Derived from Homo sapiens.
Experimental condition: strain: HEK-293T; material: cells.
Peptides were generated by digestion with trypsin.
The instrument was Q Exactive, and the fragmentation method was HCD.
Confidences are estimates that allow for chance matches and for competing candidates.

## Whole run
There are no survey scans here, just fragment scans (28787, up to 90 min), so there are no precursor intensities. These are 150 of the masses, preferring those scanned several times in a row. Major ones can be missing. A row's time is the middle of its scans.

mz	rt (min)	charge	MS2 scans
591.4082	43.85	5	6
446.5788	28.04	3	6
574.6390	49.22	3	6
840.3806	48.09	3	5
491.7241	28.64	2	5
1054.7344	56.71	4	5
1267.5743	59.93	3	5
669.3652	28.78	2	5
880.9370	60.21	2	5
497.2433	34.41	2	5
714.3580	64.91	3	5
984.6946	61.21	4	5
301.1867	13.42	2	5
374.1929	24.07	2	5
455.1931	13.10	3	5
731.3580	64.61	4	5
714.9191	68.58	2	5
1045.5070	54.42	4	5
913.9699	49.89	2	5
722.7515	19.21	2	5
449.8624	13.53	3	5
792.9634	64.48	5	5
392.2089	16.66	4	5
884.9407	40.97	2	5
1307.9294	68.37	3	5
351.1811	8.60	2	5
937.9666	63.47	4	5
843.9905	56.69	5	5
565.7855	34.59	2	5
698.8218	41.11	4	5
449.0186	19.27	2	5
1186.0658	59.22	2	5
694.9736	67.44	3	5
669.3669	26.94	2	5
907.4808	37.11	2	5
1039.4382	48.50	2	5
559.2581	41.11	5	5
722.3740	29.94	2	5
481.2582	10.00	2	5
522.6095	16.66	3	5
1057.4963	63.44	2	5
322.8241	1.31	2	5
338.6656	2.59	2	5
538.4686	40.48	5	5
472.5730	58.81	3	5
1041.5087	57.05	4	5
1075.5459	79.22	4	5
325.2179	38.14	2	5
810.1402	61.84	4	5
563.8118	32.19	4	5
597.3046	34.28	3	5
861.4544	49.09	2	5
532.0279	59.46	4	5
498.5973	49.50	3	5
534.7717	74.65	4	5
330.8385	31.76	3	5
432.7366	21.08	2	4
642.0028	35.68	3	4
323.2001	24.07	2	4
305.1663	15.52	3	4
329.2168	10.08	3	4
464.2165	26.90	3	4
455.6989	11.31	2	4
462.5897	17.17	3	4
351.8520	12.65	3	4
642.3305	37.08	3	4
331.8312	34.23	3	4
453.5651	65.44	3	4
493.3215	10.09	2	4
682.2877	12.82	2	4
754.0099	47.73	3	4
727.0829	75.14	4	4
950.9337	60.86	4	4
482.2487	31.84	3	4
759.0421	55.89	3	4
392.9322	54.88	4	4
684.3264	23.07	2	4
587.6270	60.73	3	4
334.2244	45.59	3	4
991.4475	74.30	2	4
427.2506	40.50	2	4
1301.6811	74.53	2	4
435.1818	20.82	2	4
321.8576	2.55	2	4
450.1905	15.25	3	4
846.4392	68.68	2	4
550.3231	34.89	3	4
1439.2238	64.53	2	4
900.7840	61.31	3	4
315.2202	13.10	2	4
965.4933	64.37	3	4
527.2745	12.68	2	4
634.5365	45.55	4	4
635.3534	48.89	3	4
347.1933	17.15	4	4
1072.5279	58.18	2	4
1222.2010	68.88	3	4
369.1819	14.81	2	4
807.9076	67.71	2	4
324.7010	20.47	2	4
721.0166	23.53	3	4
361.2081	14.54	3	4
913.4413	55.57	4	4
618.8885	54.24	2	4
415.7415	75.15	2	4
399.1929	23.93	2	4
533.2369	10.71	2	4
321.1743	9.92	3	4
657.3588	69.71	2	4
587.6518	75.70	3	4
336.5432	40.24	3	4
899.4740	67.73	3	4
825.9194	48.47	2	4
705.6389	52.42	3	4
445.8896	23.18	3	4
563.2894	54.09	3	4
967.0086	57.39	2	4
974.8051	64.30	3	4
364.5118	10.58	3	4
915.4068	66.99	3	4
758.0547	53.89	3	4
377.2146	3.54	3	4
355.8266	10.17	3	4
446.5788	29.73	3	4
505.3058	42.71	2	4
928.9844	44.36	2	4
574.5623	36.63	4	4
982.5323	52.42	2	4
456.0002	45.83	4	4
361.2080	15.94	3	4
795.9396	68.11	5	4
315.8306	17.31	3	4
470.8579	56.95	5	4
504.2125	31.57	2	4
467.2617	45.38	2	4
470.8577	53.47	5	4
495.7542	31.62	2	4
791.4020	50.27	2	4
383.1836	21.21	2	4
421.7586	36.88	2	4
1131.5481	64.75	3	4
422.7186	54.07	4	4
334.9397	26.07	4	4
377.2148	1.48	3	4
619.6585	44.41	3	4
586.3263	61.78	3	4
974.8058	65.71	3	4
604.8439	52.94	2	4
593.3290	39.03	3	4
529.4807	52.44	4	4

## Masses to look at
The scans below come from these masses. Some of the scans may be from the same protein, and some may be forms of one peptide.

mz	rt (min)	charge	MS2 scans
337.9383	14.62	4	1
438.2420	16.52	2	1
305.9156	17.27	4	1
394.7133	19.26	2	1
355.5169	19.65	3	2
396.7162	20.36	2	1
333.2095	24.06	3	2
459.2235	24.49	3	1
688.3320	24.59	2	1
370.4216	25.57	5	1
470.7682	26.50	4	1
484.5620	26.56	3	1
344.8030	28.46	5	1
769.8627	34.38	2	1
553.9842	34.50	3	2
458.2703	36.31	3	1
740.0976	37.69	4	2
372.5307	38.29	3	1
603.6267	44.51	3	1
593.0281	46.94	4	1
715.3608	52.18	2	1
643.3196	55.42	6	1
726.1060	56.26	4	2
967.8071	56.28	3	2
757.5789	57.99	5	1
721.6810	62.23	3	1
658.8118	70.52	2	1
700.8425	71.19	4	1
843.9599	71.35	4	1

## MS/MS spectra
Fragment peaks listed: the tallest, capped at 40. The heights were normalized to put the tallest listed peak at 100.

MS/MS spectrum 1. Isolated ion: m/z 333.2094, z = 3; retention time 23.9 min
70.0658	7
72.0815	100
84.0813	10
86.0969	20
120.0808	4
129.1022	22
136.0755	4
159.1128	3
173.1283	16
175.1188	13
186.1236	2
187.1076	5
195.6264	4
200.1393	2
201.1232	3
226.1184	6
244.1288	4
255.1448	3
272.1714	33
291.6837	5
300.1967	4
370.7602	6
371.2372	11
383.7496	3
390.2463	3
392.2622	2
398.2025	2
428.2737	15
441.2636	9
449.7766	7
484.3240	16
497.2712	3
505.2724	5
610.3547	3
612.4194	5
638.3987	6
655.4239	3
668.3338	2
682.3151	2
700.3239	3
Peaks accounted for:
175.1188 → y1 +R
272.1714 → y2 +P
371.2372 → y3 +V
186.1236 → y3^2
484.3240 → y4 +I
612.4194 → y5 +K
370.7602 → y6^2 +K
428.2737 → y7^2 +D
255.1448 → y2-NH3
497.2712 → b4-NH3
610.3547 → b5-NH3
244.1288 → internal DK
70.0658 → imm(P)
72.0815 → imm(V)
84.0813 → imm(K-NH3)
86.0969 → imm(L/I)
ID: (carb)-VDKKIVPR
Posterior probability: 0.60
Other possibilities: VDKK(carb)IVPR 0.15; VDK(carb)KIVPR 0.10

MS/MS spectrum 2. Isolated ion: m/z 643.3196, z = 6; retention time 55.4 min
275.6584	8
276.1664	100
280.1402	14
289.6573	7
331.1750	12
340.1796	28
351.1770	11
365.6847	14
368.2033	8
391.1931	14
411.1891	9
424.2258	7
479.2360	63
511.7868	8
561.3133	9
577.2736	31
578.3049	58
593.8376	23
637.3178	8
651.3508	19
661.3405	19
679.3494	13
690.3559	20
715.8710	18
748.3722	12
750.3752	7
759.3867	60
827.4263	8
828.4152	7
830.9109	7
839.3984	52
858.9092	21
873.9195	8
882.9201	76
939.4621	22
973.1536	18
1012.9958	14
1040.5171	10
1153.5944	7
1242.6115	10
Peaks accounted for:
276.1664 → y2 +TR
391.1931 → y3 +D
577.2736 → y4 +W
690.3559 → y5 +L
593.8376 → y9^2
651.3508 → y10^2 +D
715.8710 → y11^2 +E
759.3867 → y12^2 +S
882.9201 → y14^2 +SC(cam)
939.4621 → y15^2 +L
1012.9958 → y16^2 +F
973.1536 → y25^3
280.1402 → b3 +AHA
351.1770 → b4 +A
479.2360 → b5 +Q
578.3049 → b6 +V
289.6573 → b6^2
679.3494 → b7 +T
340.1796 → b7^2
873.9195 → y14-H2O^2
661.3405 → b7-H2O
331.1750 → b7-H2O^2
411.1891 → b8-H2O^2
ID: AHAAQVTC(cam)VAASPHKDSVFLSC(cam)SEDNRILLWDTR
Posterior probability: 0.99
Source protein: Methylosome protein WDR77 (WDR77, Q9BQA1)

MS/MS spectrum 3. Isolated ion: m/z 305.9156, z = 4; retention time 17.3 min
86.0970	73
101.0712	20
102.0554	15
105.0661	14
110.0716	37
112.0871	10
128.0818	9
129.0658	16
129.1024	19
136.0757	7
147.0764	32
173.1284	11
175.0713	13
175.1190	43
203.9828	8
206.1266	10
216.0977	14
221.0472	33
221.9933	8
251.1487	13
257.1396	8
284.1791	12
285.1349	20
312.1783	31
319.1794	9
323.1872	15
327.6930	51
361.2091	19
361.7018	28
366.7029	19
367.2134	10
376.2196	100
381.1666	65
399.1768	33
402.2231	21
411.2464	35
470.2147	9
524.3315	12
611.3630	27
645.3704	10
Peaks accounted for:
175.1190 → y1 +R
284.1791 → y4^2 +HVR
327.6930 → y5^2 +S
376.2196 → y6^2 +P
251.1487 → y6^3
285.1349 → b2 +HF
399.1768 → b3 +N
470.2147 → b4 +A
319.1794 → y5-NH3^2
367.2134 → y6-H2O^2
381.1666 → b3-H2O
257.1396 → a2
110.0716 → imm(H)
112.0871 → imm(R-NH3)
ID: HFNAPSHVRR
Posterior probability: 0.99
Source protein: Ribosomal protein uL24-like (RPL26L1, Q9UNX3)

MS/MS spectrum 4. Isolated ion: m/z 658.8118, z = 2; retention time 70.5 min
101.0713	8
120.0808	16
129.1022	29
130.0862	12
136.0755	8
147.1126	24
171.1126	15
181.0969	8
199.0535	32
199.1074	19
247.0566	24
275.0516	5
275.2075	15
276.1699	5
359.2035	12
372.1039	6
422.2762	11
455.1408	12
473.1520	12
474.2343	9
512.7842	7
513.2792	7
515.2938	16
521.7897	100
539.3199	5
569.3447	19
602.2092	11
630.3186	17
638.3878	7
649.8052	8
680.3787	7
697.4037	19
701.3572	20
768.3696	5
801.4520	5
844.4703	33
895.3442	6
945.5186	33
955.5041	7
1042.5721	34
Peaks accounted for:
147.1126 → y1 +K
275.2075 → y2 +K
422.2762 → y3 +F
569.3447 → y4 +F
697.4037 → y5 +Q
844.4703 → y6 +F
945.5186 → y7 +T
1042.5721 → y8 +P
521.7897 → y8^2
275.0516 → b2 +C(pyrocam)M
372.1039 → b3 +P
473.1520 → b4 +T
895.3442 → b7 +FQF
129.1022 → y1-H2O
130.0862 → y1-NH3
680.3787 → y5-NH3
512.7842 → y8-H2O^2
513.2792 → y8-NH3^2
455.1408 → b4-H2O
602.2092 → b5-H2O
247.0566 → a2
649.8052 → precursor-H2O^2
171.1126 → internal PT-CO
181.0969 → internal PT-H2O
199.1074 → internal PT
276.1699 → internal FK
474.2343 → internal PTFQ
768.3696 → internal PTFQFF
101.0713 → imm(Q)
120.0808 → imm(F)
ID: C(pyrocam)MPTFQFFKK
Posterior probability: 0.75
Other possibilities: none of these 0.25
Source protein: Thioredoxin (TXN, P10599), if the peptide is right

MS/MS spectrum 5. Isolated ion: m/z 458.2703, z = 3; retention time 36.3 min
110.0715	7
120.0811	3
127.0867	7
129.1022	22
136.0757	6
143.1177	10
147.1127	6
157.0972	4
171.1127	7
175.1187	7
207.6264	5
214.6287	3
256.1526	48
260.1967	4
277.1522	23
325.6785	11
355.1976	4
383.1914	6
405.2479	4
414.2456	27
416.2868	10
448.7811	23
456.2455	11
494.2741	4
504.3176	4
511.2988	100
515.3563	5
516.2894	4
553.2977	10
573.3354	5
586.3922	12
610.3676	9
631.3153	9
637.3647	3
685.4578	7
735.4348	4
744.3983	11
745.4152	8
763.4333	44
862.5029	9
Peaks accounted for:
175.1187 → y1 +R
414.2456 → y4 +PAA
207.6264 → y4^2
511.2988 → y5 +P
256.1526 → y5^2
610.3676 → y6 +V
456.2455 → b4
553.2977 → b5 +P
277.1522 → b5^2
325.6785 → b6^2 +P
763.4333 → b7 +L
862.5029 → b8 +V
494.2741 → y5-NH3
735.4348 → a7
405.2479 → internal PPPL
504.3176 → internal PPPLV
ID: KETPPPLVPPAAR
Posterior probability: 0.99
Source protein: Methylosome protein WDR77 (WDR77, Q9BQA1)

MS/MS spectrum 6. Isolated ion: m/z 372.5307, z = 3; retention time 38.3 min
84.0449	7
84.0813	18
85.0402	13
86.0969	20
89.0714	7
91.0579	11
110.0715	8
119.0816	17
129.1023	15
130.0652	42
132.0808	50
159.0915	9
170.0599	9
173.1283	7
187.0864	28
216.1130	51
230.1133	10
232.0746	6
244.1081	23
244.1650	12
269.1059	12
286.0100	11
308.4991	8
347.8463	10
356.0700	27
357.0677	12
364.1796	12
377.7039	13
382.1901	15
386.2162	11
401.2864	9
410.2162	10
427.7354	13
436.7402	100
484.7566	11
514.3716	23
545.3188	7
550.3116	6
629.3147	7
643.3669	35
Peaks accounted for:
244.1650 → y2 +PK
643.3669 → y5 +GRW
386.2162 → y6^2 +Q
436.7402 → y7^2 +T
244.1081 → b2 +GW
129.1023 → y1-H2O
377.7039 → y6-NH3^2
427.7354 → y7-H2O^2
216.1130 → a2
84.0449 → imm(Q-NH3)
84.0813 → imm(K-NH3)
159.0915 → imm(W)
ID: GWTQGRWPK
Posterior probability: 0.98
Source protein: Large ribosomal subunit protein uL22 (RPL17, P18621)

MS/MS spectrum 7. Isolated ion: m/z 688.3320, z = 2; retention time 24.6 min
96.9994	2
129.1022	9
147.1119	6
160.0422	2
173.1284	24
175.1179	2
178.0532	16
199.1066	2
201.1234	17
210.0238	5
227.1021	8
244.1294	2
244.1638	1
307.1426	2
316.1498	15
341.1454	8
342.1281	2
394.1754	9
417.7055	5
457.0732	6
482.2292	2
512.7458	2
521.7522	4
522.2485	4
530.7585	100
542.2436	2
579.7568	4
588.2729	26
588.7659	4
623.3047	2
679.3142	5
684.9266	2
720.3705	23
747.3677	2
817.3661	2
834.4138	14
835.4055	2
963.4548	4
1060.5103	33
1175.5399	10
Peaks accounted for:
147.1119 → y1 +K
307.1426 → y2 +C(cam)
394.1754 → y3 +S
720.3705 → y6 +PTK
834.4138 → y7 +N
417.7055 → y7^2
963.4548 → y8 +E
482.2292 → y8^2
1060.5103 → y9 +P
530.7585 → y9^2
1175.5399 → y10 +D
588.2729 → y10^2
201.1234 → b2 +SL
316.1498 → b3 +D
542.2436 → b5 +PE
129.1022 → y1-H2O
521.7522 → y9-H2O^2
522.2485 → y9-NH3^2
579.7568 → y10-NH3^2
173.1284 → a2
199.1066 → internal PT
227.1021 → internal PE
341.1454 → internal PEN
342.1281 → internal DPE
ID: SLDPENPTKSC(cam)K
Posterior probability: 0.99
Source protein: Large ribosomal subunit protein uL22 (RPL17, P18621)

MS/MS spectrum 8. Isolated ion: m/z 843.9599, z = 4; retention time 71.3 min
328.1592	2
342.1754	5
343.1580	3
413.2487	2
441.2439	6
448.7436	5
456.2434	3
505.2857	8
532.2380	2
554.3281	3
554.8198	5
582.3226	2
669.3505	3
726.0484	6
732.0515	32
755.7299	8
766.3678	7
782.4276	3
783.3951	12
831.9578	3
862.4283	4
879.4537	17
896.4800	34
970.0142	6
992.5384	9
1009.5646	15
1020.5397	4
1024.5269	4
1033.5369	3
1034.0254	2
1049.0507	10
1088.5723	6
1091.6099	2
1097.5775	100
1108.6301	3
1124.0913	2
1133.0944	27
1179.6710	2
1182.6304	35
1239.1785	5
Peaks accounted for:
582.3226 → y5
782.4276 → y13^2
831.9578 → y14^2 +V
970.0142 → y16^2 +FE
1020.5397 → y17^2 +T
1049.0507 → y18^2 +G
1097.5775 → y19^2 +P
732.0515 → y19^3
1133.0944 → y20^2 +A
755.7299 → y20^3
1182.6304 → y21^2 +V
1239.1785 → y22^2 +I
342.1754 → b3 +INN
441.2439 → b4 +V
554.3281 → b5 +I
669.3505 → b6 +D
783.3951 → b7 +N
896.4800 → b8 +L
1009.5646 → b9 +I
1108.6301 → b10 +V
1179.6710 → b11 +A
1088.5723 → y19-H2O^2
1124.0913 → y20-H2O^2
766.3678 → b7-NH3
879.4537 → b8-NH3
992.5384 → b9-NH3
1091.6099 → b10-NH3
413.2487 → a4
328.1592 → internal NNV
343.1580 → internal IDN
456.2434 → internal IDNL
532.2380 → internal PGTFE
ID: INNVIDNLIVAPGTFEVQIEEVRQVGSYKK
Posterior probability: 0.99
Source protein: Interleukin enhancer-binding factor 2 (ILF2, Q12905)

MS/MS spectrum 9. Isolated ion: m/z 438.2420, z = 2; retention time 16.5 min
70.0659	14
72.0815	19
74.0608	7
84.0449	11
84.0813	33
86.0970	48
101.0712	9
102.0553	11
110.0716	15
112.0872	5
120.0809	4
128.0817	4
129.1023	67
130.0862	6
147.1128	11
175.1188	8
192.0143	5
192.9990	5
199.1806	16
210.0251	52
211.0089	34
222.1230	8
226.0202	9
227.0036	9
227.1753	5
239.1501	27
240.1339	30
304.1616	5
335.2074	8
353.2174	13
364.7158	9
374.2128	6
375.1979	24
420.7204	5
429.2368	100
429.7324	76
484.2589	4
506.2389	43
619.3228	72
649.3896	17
Peaks accounted for:
304.1616 → y2 +RE
375.1979 → y3 +A
506.2389 → y4 +M
619.3228 → y5 +L
374.2128 → y6^2 +K
364.7158 → b6^2
239.1501 → b2-H2O
240.1339 → b2-NH3
353.2174 → b3-NH3
484.2589 → b4-NH3
101.0712 → a1
429.2368 → precursor-H2O^2
429.7324 → precursor-NH3^2
84.0449 → imm(E-H2O)
84.0813 → imm(K-NH3)
86.0970 → imm(L/I)
102.0553 → imm(E)
112.0872 → imm(R-NH3)
ID: QKLMARE
Posterior probability: 0.99
Source protein: Large ribosomal subunit protein uL22 (RPL17, P18621)

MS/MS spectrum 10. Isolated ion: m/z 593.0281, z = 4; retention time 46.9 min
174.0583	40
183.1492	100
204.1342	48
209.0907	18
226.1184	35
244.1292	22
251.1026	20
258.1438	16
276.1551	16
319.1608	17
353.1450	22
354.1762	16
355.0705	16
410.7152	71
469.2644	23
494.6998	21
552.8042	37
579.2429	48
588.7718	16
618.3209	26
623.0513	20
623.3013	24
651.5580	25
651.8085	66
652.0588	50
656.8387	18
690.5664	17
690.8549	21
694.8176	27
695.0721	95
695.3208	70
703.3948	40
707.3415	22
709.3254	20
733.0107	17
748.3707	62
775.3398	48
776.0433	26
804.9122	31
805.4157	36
Peaks accounted for:
204.1342 → y2 +GK
319.1608 → y3 +N(deam)
579.2429 → y5 +ME
707.3415 → y6 +K
354.1762 → y6^2
410.7152 → y7^2 +I
709.3254 → y18^3
244.1292 → b2 +DK
494.6998 → b8^2
775.3398 → b13^2
226.1184 → b2-H2O
588.7718 → precursor-NH3^4
ID: DKFNEC(cam)GHVLYADIKMEN(deam)GK
Posterior probability: 0.90
Source protein: Heterogeneous nuclear ribonucleoprotein M (HNRNPM, P52272)

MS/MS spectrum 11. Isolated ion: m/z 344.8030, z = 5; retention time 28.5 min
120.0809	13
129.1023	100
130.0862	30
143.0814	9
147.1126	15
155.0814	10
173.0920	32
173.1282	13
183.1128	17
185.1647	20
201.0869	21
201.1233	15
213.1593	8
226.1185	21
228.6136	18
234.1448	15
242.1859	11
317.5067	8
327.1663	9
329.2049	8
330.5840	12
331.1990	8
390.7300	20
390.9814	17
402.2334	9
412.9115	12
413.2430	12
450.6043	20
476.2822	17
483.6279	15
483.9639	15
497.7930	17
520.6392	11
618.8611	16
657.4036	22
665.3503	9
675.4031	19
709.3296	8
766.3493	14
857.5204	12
Peaks accounted for:
147.1126 → y1 +K
657.4036 → y6
329.2049 → y6^2
857.5204 → y8 +SL
497.7930 → y9^2 +H
618.8611 → y11^2 +NK
412.9115 → y11^3
675.4031 → y12^2 +L
450.6043 → y12^3
483.6279 → y13^3 +V
143.0814 → b2 +AA
317.5067 → b9^3
129.1023 → y1-H2O
130.0862 → y1-NH3
242.1859 → y2-H2O
413.2430 → y11^3 M+1
483.9639 → y13^3 M+1
ID: AAEVLNKHSLSGRPLK
Posterior probability: 0.99
Source protein: Heterogeneous nuclear ribonucleoprotein M (HNRNPM, P52272)

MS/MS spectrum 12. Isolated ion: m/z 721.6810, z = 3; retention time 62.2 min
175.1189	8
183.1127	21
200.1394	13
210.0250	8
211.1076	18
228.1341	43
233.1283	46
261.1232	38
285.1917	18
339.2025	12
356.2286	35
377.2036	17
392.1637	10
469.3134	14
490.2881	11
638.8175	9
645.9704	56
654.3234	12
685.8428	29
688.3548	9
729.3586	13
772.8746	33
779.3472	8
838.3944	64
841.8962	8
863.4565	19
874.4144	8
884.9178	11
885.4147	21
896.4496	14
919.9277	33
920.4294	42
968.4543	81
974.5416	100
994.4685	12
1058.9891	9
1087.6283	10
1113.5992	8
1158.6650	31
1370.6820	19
Peaks accounted for:
377.2036 → y3 +TEK
490.2881 → y4 +L
863.4565 → y7 +EMI
1113.5992 → y9 +HI
1370.6820 → y11 +PC(cam)
685.8428 → y11^2
729.3586 → y12^2 +S
772.8746 → y13^2 +S
838.3944 → y14^2 +M
919.9277 → y15^2 +Y
968.4543 → y16^2 +P
645.9704 → y16^3
228.1341 → b2 +IN
211.1076 → b2-NH3
884.9178 → b15-H2O^2
885.4147 → b15-NH3^2
200.1394 → a2
233.1283 → internal PY-CO
261.1232 → internal PY
392.1637 → internal PYM
920.4294 → y15^2 M+1
ID: INPYMSSPC(cam)HIEMILTEK
Posterior probability: 0.99
Source protein: Large ribosomal subunit protein uL22 (RPL17, P18621)

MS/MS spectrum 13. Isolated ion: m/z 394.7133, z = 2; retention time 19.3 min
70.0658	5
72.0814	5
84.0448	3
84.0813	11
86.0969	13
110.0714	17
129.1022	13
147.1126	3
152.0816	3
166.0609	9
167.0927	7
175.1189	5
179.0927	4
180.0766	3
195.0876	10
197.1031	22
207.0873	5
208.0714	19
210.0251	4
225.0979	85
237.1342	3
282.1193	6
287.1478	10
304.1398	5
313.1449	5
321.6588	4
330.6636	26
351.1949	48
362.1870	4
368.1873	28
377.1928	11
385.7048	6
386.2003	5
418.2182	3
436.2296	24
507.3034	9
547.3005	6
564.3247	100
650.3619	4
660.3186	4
Peaks accounted for:
147.1126 → y1 +K
507.3034 → y4 +GFR
564.3247 → y5 +G
351.1949 → y6^2 +H
225.0979 → b2 +SH
282.1193 → b3 +G
321.6588 → b6^2 +GFR
129.1022 → y1-H2O
547.3005 → y5-NH3
207.0873 → b2-H2O
313.1449 → b6-NH3^2
197.1031 → a2
385.7048 → precursor-H2O^2
386.2003 → precursor-NH3^2
167.0927 → internal HG-CO
195.0876 → internal HG
418.2182 → internal GGFR
84.0813 → imm(K-NH3)
110.0714 → imm(H)
ID: SHGGFRK
Posterior probability: 0.95
Source protein: Interleukin enhancer-binding factor 2 (ILF2, Q12905)

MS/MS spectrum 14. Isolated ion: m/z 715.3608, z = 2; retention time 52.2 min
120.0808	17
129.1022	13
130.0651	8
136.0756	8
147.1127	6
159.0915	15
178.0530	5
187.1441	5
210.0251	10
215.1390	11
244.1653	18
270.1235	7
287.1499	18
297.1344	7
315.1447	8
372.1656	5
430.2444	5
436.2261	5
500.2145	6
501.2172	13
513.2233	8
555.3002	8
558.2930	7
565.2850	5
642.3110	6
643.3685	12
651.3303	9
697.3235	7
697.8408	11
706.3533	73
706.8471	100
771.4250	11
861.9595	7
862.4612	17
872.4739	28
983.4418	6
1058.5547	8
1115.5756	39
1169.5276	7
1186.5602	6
Peaks accounted for:
147.1127 → y1 +K
244.1653 → y2 +P
430.2444 → y3 +W
643.3685 → y5 +GR
771.4250 → y6 +Q
872.4739 → y7 +T
1058.5547 → y8 +W
1115.5756 → y9 +G
558.2930 → y9^2
651.3303 → y10^2 +W
315.1447 → b2 +QW
372.1656 → b3 +G
1186.5602 → b9
642.3110 → b10^2 +P
129.1022 → y1-H2O
297.1344 → b2-H2O
983.4418 → b8-NH3
1169.5276 → b9-NH3
287.1499 → a2
706.3533 → precursor-H2O^2
706.8471 → precursor-NH3^2
159.0915 → imm(W)
ID: QWGWTQGRWPK
Posterior probability: 0.99
Source protein: Large ribosomal subunit protein uL22 (RPL17, P18621)

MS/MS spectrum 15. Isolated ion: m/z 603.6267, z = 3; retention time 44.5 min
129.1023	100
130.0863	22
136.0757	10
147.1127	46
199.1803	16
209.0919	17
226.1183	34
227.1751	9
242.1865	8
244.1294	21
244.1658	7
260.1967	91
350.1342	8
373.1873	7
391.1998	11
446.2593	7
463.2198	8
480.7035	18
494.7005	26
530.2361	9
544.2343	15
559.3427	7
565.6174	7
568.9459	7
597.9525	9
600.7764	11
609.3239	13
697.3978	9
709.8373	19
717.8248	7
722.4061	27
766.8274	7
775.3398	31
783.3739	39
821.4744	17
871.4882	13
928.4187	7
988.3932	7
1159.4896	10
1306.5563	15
Against scan 10, this peptide measures about 560.23 Da lighter. Shared peaks include scan 10's b2, b8^2 and b13^2. Shifted by that mass: that scan's y6 to 147.1127 (y1 here).
Peaks accounted for:
147.1127 → y1 +K
260.1967 → y2 +I
446.2593 → y4 +AD
609.3239 → y5 +Y
722.4061 → y6 +L
821.4744 → y7 +V
709.8373 → y12^2
783.3739 → y13^2 +F
244.1294 → b2 +DK
391.1998 → b3 +F
988.3932 → b8
494.7005 → b8^2
544.2343 → b9^2 +V
600.7764 → b10^2 +L
717.8248 → b12^2 +YA
775.3398 → b13^2 +D
129.1023 → y1-H2O
130.0863 → y1-NH3
242.1865 → y2-H2O
226.1183 → b2-H2O
373.1873 → b3-H2O
766.8274 → b13-NH3^2
597.9525 → precursor-NH3^3
350.1342 → internal YAD
463.2198 → internal LYAD
136.0757 → imm(Y)
ID: DKFNEC(cam)GHVLYADIK
Posterior probability: 0.99
Source protein: Heterogeneous nuclear ribonucleoprotein M (HNRNPM, P52272)

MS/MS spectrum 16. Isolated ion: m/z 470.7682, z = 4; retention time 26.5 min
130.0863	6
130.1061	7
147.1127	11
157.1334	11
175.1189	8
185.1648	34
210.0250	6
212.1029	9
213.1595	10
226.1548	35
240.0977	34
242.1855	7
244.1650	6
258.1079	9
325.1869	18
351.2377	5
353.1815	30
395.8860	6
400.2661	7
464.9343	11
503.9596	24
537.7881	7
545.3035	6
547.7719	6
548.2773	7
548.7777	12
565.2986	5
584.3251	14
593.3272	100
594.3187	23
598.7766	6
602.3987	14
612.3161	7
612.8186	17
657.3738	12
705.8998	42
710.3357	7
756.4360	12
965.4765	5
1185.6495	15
Peaks accounted for:
147.1127 → y1 +K
602.3987 → y5
351.2377 → y6^2 +V
1185.6495 → y10
593.3272 → y10^2
395.8860 → y10^3
657.3738 → y11^2 +K
705.8998 → y12^2 +P
503.9596 → y13^3 +V
258.1079 → b2 +EQ
130.0863 → y1-NH3
584.3251 → y10-H2O^2
240.0977 → b2-H2O
353.1815 → b3-H2O
185.1648 → internal IV-CO
213.1595 → internal IV
226.1548 → internal PK
710.3357 → internal PKPEEE
ID: EQIVPKPEEEVAQKKK
Posterior probability: 0.99
Source protein: Large ribosomal subunit protein uL22 (RPL17, P18621)

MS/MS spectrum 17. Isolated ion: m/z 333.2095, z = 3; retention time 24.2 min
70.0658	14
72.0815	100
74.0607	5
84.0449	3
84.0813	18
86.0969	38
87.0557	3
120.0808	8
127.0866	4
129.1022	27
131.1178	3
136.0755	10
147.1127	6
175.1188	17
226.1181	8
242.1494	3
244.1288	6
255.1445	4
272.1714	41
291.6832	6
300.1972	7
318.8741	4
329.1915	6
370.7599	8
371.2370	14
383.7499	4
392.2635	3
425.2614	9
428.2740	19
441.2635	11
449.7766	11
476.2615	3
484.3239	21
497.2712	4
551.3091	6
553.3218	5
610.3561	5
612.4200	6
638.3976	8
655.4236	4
Peaks accounted for:
175.1188 → y1 +R
272.1714 → y2 +P
371.2370 → y3 +V
484.3239 → y4 +I
655.4236 → y5 +K(carb)
392.2635 → y6^2 +K
449.7766 → y7^2 +D
255.1445 → y2-NH3
638.3976 → y5-NH3
383.7499 → y6-NH3^2
441.2635 → y7-NH3^2
497.2712 → b4-NH3
610.3561 → b5-NH3
244.1288 → internal DK
70.0658 → imm(P)
72.0815 → imm(V)
84.0813 → imm(K-NH3)
86.0969 → imm(L/I)
ID: VDKK(carb)IVPR
Posterior probability: 0.40
Other possibilities: (carb)-VDKKIVPR 0.40; VDK(carb)KIVPR 0.05

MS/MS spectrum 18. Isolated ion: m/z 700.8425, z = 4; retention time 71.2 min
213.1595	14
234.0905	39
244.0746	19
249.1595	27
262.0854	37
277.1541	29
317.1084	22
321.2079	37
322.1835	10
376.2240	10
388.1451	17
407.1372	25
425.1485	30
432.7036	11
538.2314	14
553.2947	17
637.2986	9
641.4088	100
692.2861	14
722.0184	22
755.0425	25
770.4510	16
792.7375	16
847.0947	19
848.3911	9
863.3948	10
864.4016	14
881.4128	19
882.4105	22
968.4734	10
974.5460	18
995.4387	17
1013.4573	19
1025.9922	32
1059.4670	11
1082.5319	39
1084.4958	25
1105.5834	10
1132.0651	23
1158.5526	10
Peaks accounted for:
641.4088 → y5
321.2079 → y5^2
770.4510 → y6 +E
974.5460 → y8 +GF
1105.5834 → y9 +M
553.2947 → y9^2
968.4734 → y16^2
1025.9922 → y17^2 +D
1082.5319 → y18^2 +L
722.0184 → y18^3
1132.0651 → y19^2 +V
755.0425 → y19^3
792.7375 → y20^3 +L
847.0947 → y21^3 +Y
262.0854 → b2 +C(cam)T
425.1485 → b3 +Y
538.2314 → b4 +L
637.2986 → b5 +V
848.3911 → b14^2
244.0746 → b2-H2O
407.1372 → b3-H2O
234.0905 → a2
213.1595 → internal LV
249.1595 → internal YL-CO
277.1541 → internal YL
376.2240 → internal YLV
ID: C(cam)TYLVLDEADRMLDMGFEPQIRK
Posterior probability: 0.90
Source protein: Probable ATP-dependent RNA helicase DDX17 (DDX17, Q92841)

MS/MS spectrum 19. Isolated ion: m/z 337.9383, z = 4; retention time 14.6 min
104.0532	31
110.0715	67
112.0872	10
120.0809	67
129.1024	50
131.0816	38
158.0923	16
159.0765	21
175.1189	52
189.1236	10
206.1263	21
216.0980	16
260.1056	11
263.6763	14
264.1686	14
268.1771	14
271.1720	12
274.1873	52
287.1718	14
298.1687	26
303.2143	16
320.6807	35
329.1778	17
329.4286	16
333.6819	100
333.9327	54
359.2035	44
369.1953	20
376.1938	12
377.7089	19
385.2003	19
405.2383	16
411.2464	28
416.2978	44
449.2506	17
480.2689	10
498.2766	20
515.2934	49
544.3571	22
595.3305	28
Peaks accounted for:
175.1189 → y1 +R
274.1873 → y2 +V
411.2464 → y3 +H
206.1263 → y3^2
498.2766 → y4 +S
595.3305 → y5 +P
298.1687 → y5^2
377.7089 → b6^2
158.0923 → y1-NH3
480.2689 → y4-H2O
268.1771 → b2-NH3
405.2383 → b3-NH3
369.1953 → b6-NH3^2
110.0715 → imm(H)
112.0872 → imm(R-NH3)
120.0809 → imm(F)
ID: KRHFNAPSHVR
Posterior probability: 0.99
Source protein: Ribosomal protein uL24-like (RPL26L1, Q9UNX3)

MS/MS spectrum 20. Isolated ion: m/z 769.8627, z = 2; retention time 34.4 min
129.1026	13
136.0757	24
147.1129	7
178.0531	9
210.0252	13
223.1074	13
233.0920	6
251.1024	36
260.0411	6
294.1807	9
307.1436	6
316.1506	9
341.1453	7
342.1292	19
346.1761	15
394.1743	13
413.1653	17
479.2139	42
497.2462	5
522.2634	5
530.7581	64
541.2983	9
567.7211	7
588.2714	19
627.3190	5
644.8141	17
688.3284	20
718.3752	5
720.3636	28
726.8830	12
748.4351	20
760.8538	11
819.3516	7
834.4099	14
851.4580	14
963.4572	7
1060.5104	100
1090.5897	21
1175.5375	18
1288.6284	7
Relative to scan 7, the neutral mass is about 163.06 Da heavier. Shared peaks include scan 7's y3, y6, y7, y8, y9, y9^2, y10 and y10^2. Moved by the same mass: scan 7's b3 to 479.2139 (b4 here).
Peaks accounted for:
147.1129 → y1 +K
307.1436 → y2 +C(cam)
394.1743 → y3 +S
720.3636 → y6 +PTK
834.4099 → y7 +N
963.4572 → y8 +E
1060.5104 → y9 +P
530.7581 → y9^2
1175.5375 → y10 +D
588.2714 → y10^2
1288.6284 → y11 +L
644.8141 → y11^2
688.3284 → y12^2 +S
251.1024 → b2 +YS
479.2139 → b4 +LD
819.3516 → b7 +PEN
129.1026 → y1-H2O
233.0920 → b2-H2O
346.1761 → b3-H2O
223.1074 → a2
760.8538 → precursor-H2O^2
316.1506 → internal SLD
341.1453 → internal PEN
342.1292 → internal DPE
136.0757 → imm(Y)
ID: YSLDPENPTKSC(cam)K
Posterior probability: 0.99
Source protein: Large ribosomal subunit protein uL22 (RPL17, P18621)

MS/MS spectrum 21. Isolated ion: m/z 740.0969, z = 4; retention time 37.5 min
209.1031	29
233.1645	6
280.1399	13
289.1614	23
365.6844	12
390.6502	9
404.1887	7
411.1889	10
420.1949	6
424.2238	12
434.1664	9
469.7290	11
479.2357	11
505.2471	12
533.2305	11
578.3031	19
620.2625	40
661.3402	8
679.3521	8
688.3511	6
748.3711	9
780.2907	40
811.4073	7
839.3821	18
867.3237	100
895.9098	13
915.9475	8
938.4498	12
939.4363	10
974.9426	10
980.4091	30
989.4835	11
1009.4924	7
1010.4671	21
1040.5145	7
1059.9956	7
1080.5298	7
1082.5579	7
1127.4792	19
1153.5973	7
Compared with scan 2, the neutral mass is about 897.52 Da lighter. Recurring here: scan 2's b3, b5, b6 and b7. Shifted by that mass, divided by the ion's charge: that scan's y14^2 to 434.1664 (y7^2 here).
Peaks accounted for:
289.1614 → y2 +NR
404.1887 → y3 +D
533.2305 → y4 +E
620.2625 → y5 +S
780.2907 → y6 +C(cam)
390.6502 → y6^2
867.3237 → y7 +S
434.1664 → y7^2
980.4091 → y8 +L
1127.4792 → y9 +F
895.9098 → y15^2
974.9426 → y17^2 +AS
1010.4671 → y18^2 +A
1059.9956 → y19^2 +V
209.1031 → b2 +AH
280.1399 → b3 +A
479.2357 → b5 +AQ
578.3031 → b6 +V
679.3521 → b7 +T
839.3821 → b8 +C(cam)
420.1949 → b8^2
938.4498 → b9 +V
469.7290 → b9^2
1009.4924 → b10 +A
505.2471 → b10^2
1080.5298 → b11 +A
915.9475 → b18^2
989.4835 → b19^2 +F
661.3402 → b7-H2O
411.1889 → b8-H2O^2
ID: AHAAQVTC(cam)VAASPHKDSVFLSC(cam)SEDNR
Posterior probability: 0.99
Source protein: Methylosome protein WDR77 (WDR77, Q9BQA1)

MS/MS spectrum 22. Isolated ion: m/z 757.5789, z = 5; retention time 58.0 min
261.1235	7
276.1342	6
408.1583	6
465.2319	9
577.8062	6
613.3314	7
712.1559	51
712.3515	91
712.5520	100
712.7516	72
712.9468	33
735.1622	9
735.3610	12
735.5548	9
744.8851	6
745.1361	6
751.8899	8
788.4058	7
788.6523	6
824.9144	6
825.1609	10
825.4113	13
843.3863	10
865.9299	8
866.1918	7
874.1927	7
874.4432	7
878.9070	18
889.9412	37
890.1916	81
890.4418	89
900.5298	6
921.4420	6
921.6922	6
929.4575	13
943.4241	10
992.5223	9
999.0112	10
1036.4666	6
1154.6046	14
Peaks accounted for:
929.4575 → y8
465.2319 → y8^2
1154.6046 → y10 +PK
577.8062 → y10^2
712.1559 → y30^5
943.4241 → b16-H2O^2
712.3515 → y30^5 M+1
712.5520 → y30^5 M+2
712.7516 → y30^5 M+3
ID: INPYMSSPC(cam)HIEM(ox)ILTEKEQIVPKPEEEVAQK
Posterior probability: 0.35
Other possibilities: INPYM(ox)SSPC(cam)HIEMILTEKEQIVPKPEEEVAQK 0.25; none of these 0.40
Source protein: Large ribosomal subunit protein uL22 (RPL17, P18621), if the peptide is right

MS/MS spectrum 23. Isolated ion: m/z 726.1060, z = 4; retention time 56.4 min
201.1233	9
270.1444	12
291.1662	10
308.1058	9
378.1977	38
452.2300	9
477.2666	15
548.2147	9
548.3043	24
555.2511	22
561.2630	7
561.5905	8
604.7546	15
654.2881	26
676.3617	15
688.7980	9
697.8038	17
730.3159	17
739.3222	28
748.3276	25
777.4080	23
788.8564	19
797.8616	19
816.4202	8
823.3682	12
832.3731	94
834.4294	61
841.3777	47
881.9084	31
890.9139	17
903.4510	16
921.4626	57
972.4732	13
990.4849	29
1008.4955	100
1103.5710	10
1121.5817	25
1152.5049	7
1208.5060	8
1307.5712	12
Peaks accounted for:
291.1662 → y3 +GSK
378.1977 → y4 +S
477.2666 → y5 +V
548.3043 → y6 +A
676.3617 → y7 +Q
777.4080 → y8 +T
834.4294 → y9 +G
921.4626 → y10 +S
1008.4955 → y11 +S
1121.5817 → y12 +L
308.1058 → b2 +FC(cam)
548.2147 → b8^2
1208.5060 → b9 +I
604.7546 → b9^2
1307.5712 → b10 +V
654.2881 → b10^2
697.8038 → b11^2 +S
748.3276 → b12^2 +T
797.8616 → b13^2 +V
841.3777 → b14^2 +S
890.9139 → b15^2 +V
816.4202 → y9-H2O
903.4510 → y10-H2O
452.2300 → y10-H2O^2
990.4849 → y11-H2O
1103.5710 → y12-H2O
688.7980 → b11-H2O^2
739.3222 → b12-H2O^2
788.8564 → b13-H2O^2
832.3731 → b14-H2O^2
881.9084 → b15-H2O^2
201.1233 → internal TV
ID: FC(cam)KYEHDDIVSTVSVLSSGTQAVSGSK
Posterior probability: 0.99
Source protein: Methylosome protein WDR77 (WDR77, Q9BQA1)

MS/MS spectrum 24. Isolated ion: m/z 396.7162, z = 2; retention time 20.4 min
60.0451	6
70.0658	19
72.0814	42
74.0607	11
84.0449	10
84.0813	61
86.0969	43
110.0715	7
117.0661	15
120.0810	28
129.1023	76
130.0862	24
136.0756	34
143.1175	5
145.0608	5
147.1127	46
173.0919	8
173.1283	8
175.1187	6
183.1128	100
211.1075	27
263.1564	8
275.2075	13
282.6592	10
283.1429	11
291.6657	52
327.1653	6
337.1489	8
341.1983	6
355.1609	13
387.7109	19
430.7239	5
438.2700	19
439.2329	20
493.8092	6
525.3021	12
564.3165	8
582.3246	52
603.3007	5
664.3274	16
Peaks accounted for:
147.1127 → y1 +K
275.2075 → y2 +K
438.2700 → y3 +Y
525.3021 → y4 +S
263.1564 → y4^2
582.3246 → y5 +G
291.6657 → y5^2
341.1983 → y6^2 +V
211.1075 → b2 +(pyro)-QV
355.1609 → b4 +GS
129.1023 → y1-H2O
130.0862 → y1-NH3
564.3165 → y5-H2O
282.6592 → y5-H2O^2
337.1489 → b4-H2O
84.0449 → a1
183.1128 → a2
327.1653 → a4
387.7109 → precursor-H2O^2
117.0661 → internal GS-CO
145.0608 → internal GS
60.0451 → imm(S)
72.0814 → imm(V)
84.0813 → imm(K-NH3)
136.0756 → imm(Y)
ID: (pyro)-QVGSYKK
Posterior probability: 0.99
Source protein: Interleukin enhancer-binding factor 2 (ILF2, Q12905)

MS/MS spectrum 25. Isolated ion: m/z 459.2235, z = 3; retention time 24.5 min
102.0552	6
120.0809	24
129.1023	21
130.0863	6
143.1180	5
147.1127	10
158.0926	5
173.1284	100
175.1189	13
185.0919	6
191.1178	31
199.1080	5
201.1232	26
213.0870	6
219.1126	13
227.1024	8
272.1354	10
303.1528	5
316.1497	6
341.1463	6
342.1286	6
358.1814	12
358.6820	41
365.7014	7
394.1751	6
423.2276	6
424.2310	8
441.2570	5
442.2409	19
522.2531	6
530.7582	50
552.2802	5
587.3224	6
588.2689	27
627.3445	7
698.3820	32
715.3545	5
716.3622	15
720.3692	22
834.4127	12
Same neutral mass as scan 7, in a different charge state and at about the same time. Recurring here: scan 7's b2, b3, y1, y3, y6, y7, y9^2 and y10^2.
Peaks accounted for:
147.1127 → y1 +K
394.1751 → y3 +SC(cam)
720.3692 → y6 +PTK
834.4127 → y7 +N
530.7582 → y9^2 +PE
588.2689 → y10^2 +D
201.1232 → b2 +SL
316.1497 → b3 +D
129.1023 → y1-H2O
130.0863 → y1-NH3
173.1284 → a2
185.0919 → internal DP-CO
199.1080 → internal PT
213.0870 → internal DP
227.1024 → internal PE
341.1463 → internal PEN
342.1286 → internal DPE
102.0552 → imm(E)
ID: SLDPENPTKSC(cam)K
Posterior probability: 0.99
Source protein: Large ribosomal subunit protein uL22 (RPL17, P18621)

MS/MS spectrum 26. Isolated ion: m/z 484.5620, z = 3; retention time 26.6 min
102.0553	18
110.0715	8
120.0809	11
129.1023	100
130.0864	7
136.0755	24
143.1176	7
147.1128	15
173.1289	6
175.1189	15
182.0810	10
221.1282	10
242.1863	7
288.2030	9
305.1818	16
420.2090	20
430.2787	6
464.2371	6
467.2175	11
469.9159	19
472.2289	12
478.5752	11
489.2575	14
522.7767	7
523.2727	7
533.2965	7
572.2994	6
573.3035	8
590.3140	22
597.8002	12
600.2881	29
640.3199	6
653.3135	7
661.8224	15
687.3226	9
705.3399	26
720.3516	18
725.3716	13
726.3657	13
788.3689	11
Peaks accounted for:
147.1128 → y1 +K
305.1818 → y3 +GT
420.2090 → y4 +D
533.2965 → y5 +L
590.3140 → y6 +G
705.3399 → y7 +N(deam)
661.8224 → y12^2
129.1023 → y1-H2O
130.0864 → y1-NH3
572.2994 → y6-H2O
653.3135 → y12-NH3^2
472.2289 → b4-H2O
600.2881 → b5-H2O
102.0553 → a1
489.2575 → internal FRGQ
120.0809 → imm(F)
ID: EFRGQEN(deam)GLDGTK
Posterior probability: 0.99
Source protein: Ubiquitin-associated protein 2-like (UBAP2L, Q14157)

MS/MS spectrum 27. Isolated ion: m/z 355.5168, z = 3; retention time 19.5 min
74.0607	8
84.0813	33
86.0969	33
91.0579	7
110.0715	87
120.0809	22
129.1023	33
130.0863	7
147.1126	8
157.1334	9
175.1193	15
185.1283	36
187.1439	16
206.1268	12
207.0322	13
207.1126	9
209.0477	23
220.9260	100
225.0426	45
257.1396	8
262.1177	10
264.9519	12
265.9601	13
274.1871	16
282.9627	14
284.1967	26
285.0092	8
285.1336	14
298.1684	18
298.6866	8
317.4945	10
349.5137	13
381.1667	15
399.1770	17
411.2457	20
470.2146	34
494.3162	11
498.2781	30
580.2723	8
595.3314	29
Against scan 3, this peptide measures about 156.10 Da lighter. Shared peaks include that scan's b2, b3, b4 and y1. Shifted by that mass, divided by the ion's charge: scan 3's y4^2 to 206.1268 (y3^2 here), y6^2 to 298.1684 (y5^2 here).
Peaks accounted for:
175.1193 → y1 +R
274.1871 → y2 +V
411.2457 → y3 +H
206.1268 → y3^2
498.2781 → y4 +S
595.3314 → y5 +P
298.1684 → y5^2
285.1336 → b2 +HF
399.1770 → b3 +N
470.2146 → b4 +A
381.1667 → b3-H2O
257.1396 → a2
349.5137 → precursor-H2O^3
262.1177 → internal FN
110.0715 → imm(H)
120.0809 → imm(F)
ID: HFNAPSHVR
Posterior probability: 0.99
Source protein: Ribosomal protein uL24-like (RPL26L1, Q9UNX3)

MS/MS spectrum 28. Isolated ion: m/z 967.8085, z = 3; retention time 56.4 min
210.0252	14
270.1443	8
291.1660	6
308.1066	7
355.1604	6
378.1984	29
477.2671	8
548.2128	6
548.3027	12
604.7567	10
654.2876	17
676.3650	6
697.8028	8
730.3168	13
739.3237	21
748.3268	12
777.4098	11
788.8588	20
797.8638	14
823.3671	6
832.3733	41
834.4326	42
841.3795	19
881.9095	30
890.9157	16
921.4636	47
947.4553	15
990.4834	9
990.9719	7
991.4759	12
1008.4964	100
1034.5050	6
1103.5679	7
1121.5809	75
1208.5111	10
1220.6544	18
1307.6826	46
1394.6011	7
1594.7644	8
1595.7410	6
The same neutral mass as scan 23, at another charge and at about the same time. The peaks in common include scan 23's y5, y6, y7, y8, y9, y10, y11 and y12.
Peaks accounted for:
291.1660 → y3 +GSK
378.1984 → y4 +S
477.2671 → y5 +V
548.3027 → y6 +A
676.3650 → y7 +Q
777.4098 → y8 +T
834.4326 → y9 +G
921.4636 → y10 +S
1008.4964 → y11 +S
1121.5809 → y12 +L
1220.6544 → y13 +V
1307.6826 → y14 +S
308.1066 → b2 +FC(cam)
548.2128 → b8^2
1208.5111 → b9 +I
604.7567 → b9^2
654.2876 → b10^2 +V
1394.6011 → b11 +S
697.8028 → b11^2
748.3268 → b12^2 +T
797.8638 → b13^2 +V
841.3795 → b14^2 +S
890.9157 → b15^2 +V
947.4553 → b16^2 +L
990.9719 → b17^2 +S
990.4834 → y11-H2O
991.4759 → y11-NH3
1103.5679 → y12-H2O
739.3237 → b12-H2O^2
788.8588 → b13-H2O^2
832.3733 → b14-H2O^2
881.9095 → b15-H2O^2
ID: FC(cam)KYEHDDIVSTVSVLSSGTQAVSGSK
Posterior probability: 0.90
Source protein: Methylosome protein WDR77 (WDR77, Q9BQA1)

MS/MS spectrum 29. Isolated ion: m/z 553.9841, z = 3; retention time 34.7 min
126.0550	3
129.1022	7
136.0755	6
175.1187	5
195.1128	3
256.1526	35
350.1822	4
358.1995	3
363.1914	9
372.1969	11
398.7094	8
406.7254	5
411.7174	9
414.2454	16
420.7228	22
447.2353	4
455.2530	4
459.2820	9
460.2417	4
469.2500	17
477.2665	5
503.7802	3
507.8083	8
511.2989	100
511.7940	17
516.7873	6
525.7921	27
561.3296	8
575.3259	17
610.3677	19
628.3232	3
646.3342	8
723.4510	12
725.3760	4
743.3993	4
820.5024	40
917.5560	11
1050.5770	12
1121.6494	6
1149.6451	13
Against scan 5, the neutral mass is about 287.14 Da heavier. Shared peaks include that scan's y1, y4, y5, y5^2 and y6. Shifted by that mass, divided by the ion's charge: scan 5's b5^2 to 420.7228 (b7^2 here), b6^2 to 469.2500 (b8^2 here), b7 to 1050.5770 (b9 here), b8 to 1149.6451 (b10 here).
Peaks accounted for:
175.1187 → y1 +R
414.2454 → y4 +PAA
511.2989 → y5 +P
256.1526 → y5^2
610.3677 → y6 +V
723.4510 → y7 +L
820.5024 → y8 +P
917.5560 → y9 +P
459.2820 → y9^2
507.8083 → y10^2 +P
646.3342 → b5
372.1969 → b6^2 +P
420.7228 → b7^2 +P
469.2500 → b8^2 +P
1050.5770 → b9 +L
525.7921 → b9^2
1149.6451 → b10 +V
575.3259 → b10^2
628.3232 → b5-H2O
725.3760 → b6-H2O
363.1914 → b6-H2O^2
411.7174 → b7-H2O^2
460.2417 → b8-H2O^2
516.7873 → b9-H2O^2
1121.6494 → a10
195.1128 → internal PP
ID: MRKETPPPLVPPAAR
Posterior probability: 0.99
Source protein: Methylosome protein WDR77 (WDR77, Q9BQA1)

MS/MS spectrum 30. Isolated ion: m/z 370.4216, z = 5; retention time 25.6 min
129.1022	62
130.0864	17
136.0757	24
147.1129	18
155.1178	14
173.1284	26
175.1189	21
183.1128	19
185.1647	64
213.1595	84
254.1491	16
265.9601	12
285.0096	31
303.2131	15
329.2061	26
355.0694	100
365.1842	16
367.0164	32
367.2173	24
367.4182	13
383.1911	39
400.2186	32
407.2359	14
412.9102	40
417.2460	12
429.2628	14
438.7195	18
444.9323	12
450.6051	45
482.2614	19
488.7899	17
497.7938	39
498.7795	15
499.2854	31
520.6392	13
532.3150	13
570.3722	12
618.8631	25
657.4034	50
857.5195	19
Relative to scan 11, this peptide measures about 128.09 Da heavier. Recurring here: that scan's y1, y6, y6^2, y8, y9^2, y11^2, y11^3 and y12^3.
Peaks accounted for:
147.1129 → y1 +K
570.3722 → y5
657.4034 → y6 +S
329.2061 → y6^2
857.5195 → y8 +SL
429.2628 → y8^2
497.7938 → y9^2 +H
618.8631 → y11^2 +NK
412.9102 → y11^3
450.6051 → y12^3 +L
400.2186 → b4
499.2854 → b5 +V
129.1022 → y1-H2O
130.0864 → y1-NH3
488.7899 → y9-H2O^2
183.1128 → b2-NH3
254.1491 → b3-NH3
383.1911 → b4-NH3
482.2614 → b5-NH3
367.0164 → precursor-NH3^5
185.1647 → internal VL-CO
213.1595 → internal VL
367.2173 → precursor-NH3^5 M+1
367.4182 → precursor-NH3^5 M+2
ID: KAAEVLNKHSLSGRPLK
Posterior probability: 0.99
Source protein: Heterogeneous nuclear ribonucleoprotein M (HNRNPM, P52272)

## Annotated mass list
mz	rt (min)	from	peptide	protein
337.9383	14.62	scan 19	KRHFNAPSHVR	RPL26L1
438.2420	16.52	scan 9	QKLMARE	RPL17
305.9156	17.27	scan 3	HFNAPSHVRR	RPL26L1
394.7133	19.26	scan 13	SHGGFRK	ILF2
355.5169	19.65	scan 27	HFNAPSHVR	RPL26L1
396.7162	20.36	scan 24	(pyro)-QVGSYKK	ILF2
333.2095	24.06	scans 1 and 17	(carb)-VDKKIVPR (site uncertain)	-
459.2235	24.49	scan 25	SLDPENPTKSC(cam)K	RPL17
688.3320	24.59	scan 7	SLDPENPTKSC(cam)K	RPL17
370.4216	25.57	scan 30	KAAEVLNKHSLSGRPLK	HNRNPM
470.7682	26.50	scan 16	EQIVPKPEEEVAQKKK	RPL17
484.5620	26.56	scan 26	EFRGQEN(deam)GLDGTK	UBAP2L
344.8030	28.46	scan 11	AAEVLNKHSLSGRPLK	HNRNPM
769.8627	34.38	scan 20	YSLDPENPTKSC(cam)K	RPL17
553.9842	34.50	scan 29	MRKETPPPLVPPAAR	WDR77
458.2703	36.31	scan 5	KETPPPLVPPAAR	WDR77
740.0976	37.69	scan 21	AHAAQVTC(cam)VAASPHKDSVFLSC(cam)SEDNR	WDR77
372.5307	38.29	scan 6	GWTQGRWPK	RPL17
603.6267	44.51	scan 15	DKFNEC(cam)GHVLYADIK	HNRNPM
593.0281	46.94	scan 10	DKFNEC(cam)GHVLYADIKMEN(deam)GK	HNRNPM
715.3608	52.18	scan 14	QWGWTQGRWPK	RPL17
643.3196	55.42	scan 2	AHAAQVTC(cam)VAASPHKDSVFLSC(cam)SEDNRILLWDTR	WDR77
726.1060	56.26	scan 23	FC(cam)KYEHDDIVSTVSVLSSGTQAVSGSK	WDR77
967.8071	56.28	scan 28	FC(cam)KYEHDDIVSTVSVLSSGTQAVSGSK	WDR77
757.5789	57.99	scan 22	INPYMSSPC(cam)HIEM(ox)ILTEKEQIVPKPEEEVAQK (only a guess)	RPL17, if the peptide is right
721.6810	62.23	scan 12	INPYMSSPC(cam)HIEMILTEK	RPL17
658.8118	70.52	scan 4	C(pyrocam)MPTFQFFKK (uncertain)	TXN, if the peptide is right
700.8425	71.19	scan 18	C(cam)TYLVLDEADRMLDMGFEPQIRK	DDX17
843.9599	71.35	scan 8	INNVIDNLIVAPGTFEVQIEEVRQVGSYKK	ILF2

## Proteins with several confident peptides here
- Scans 2, 5, 21, 23, 28 and 29: 5 peptides of Methylosome protein WDR77 (WDR77, Q9BQA1). These scans cover residues 1-15, 119-145 and 165-198 of its 342 residues.
- Scans 3, 19 and 27: 3 peptides of Ribosomal protein uL24-like (RPL26L1, Q9UNX3). These scans cover residues 16-27 of its 145 residues.
- Scans 6, 7, 9, 12, 14, 16, 20 and 25: 7 peptides of Large ribosomal subunit protein uL22 (RPL17, P18621). These scans cover residues 4-16, 75-85, 136-169 and 178-184 of its 184 residues. Scan 22 may belong here too.
- Scans 8, 13 and 24: 3 peptides of Interleukin enhancer-binding factor 2 (ILF2, Q12905). These scans cover residues 81-110 and 322-328 of its 390 residues.
- Scans 10, 11, 15 and 30: 4 peptides of Heterogeneous nuclear ribonucleoprotein M (HNRNPM, P52272). These scans cover residues 127-143 and 671-690 of its 730 residues.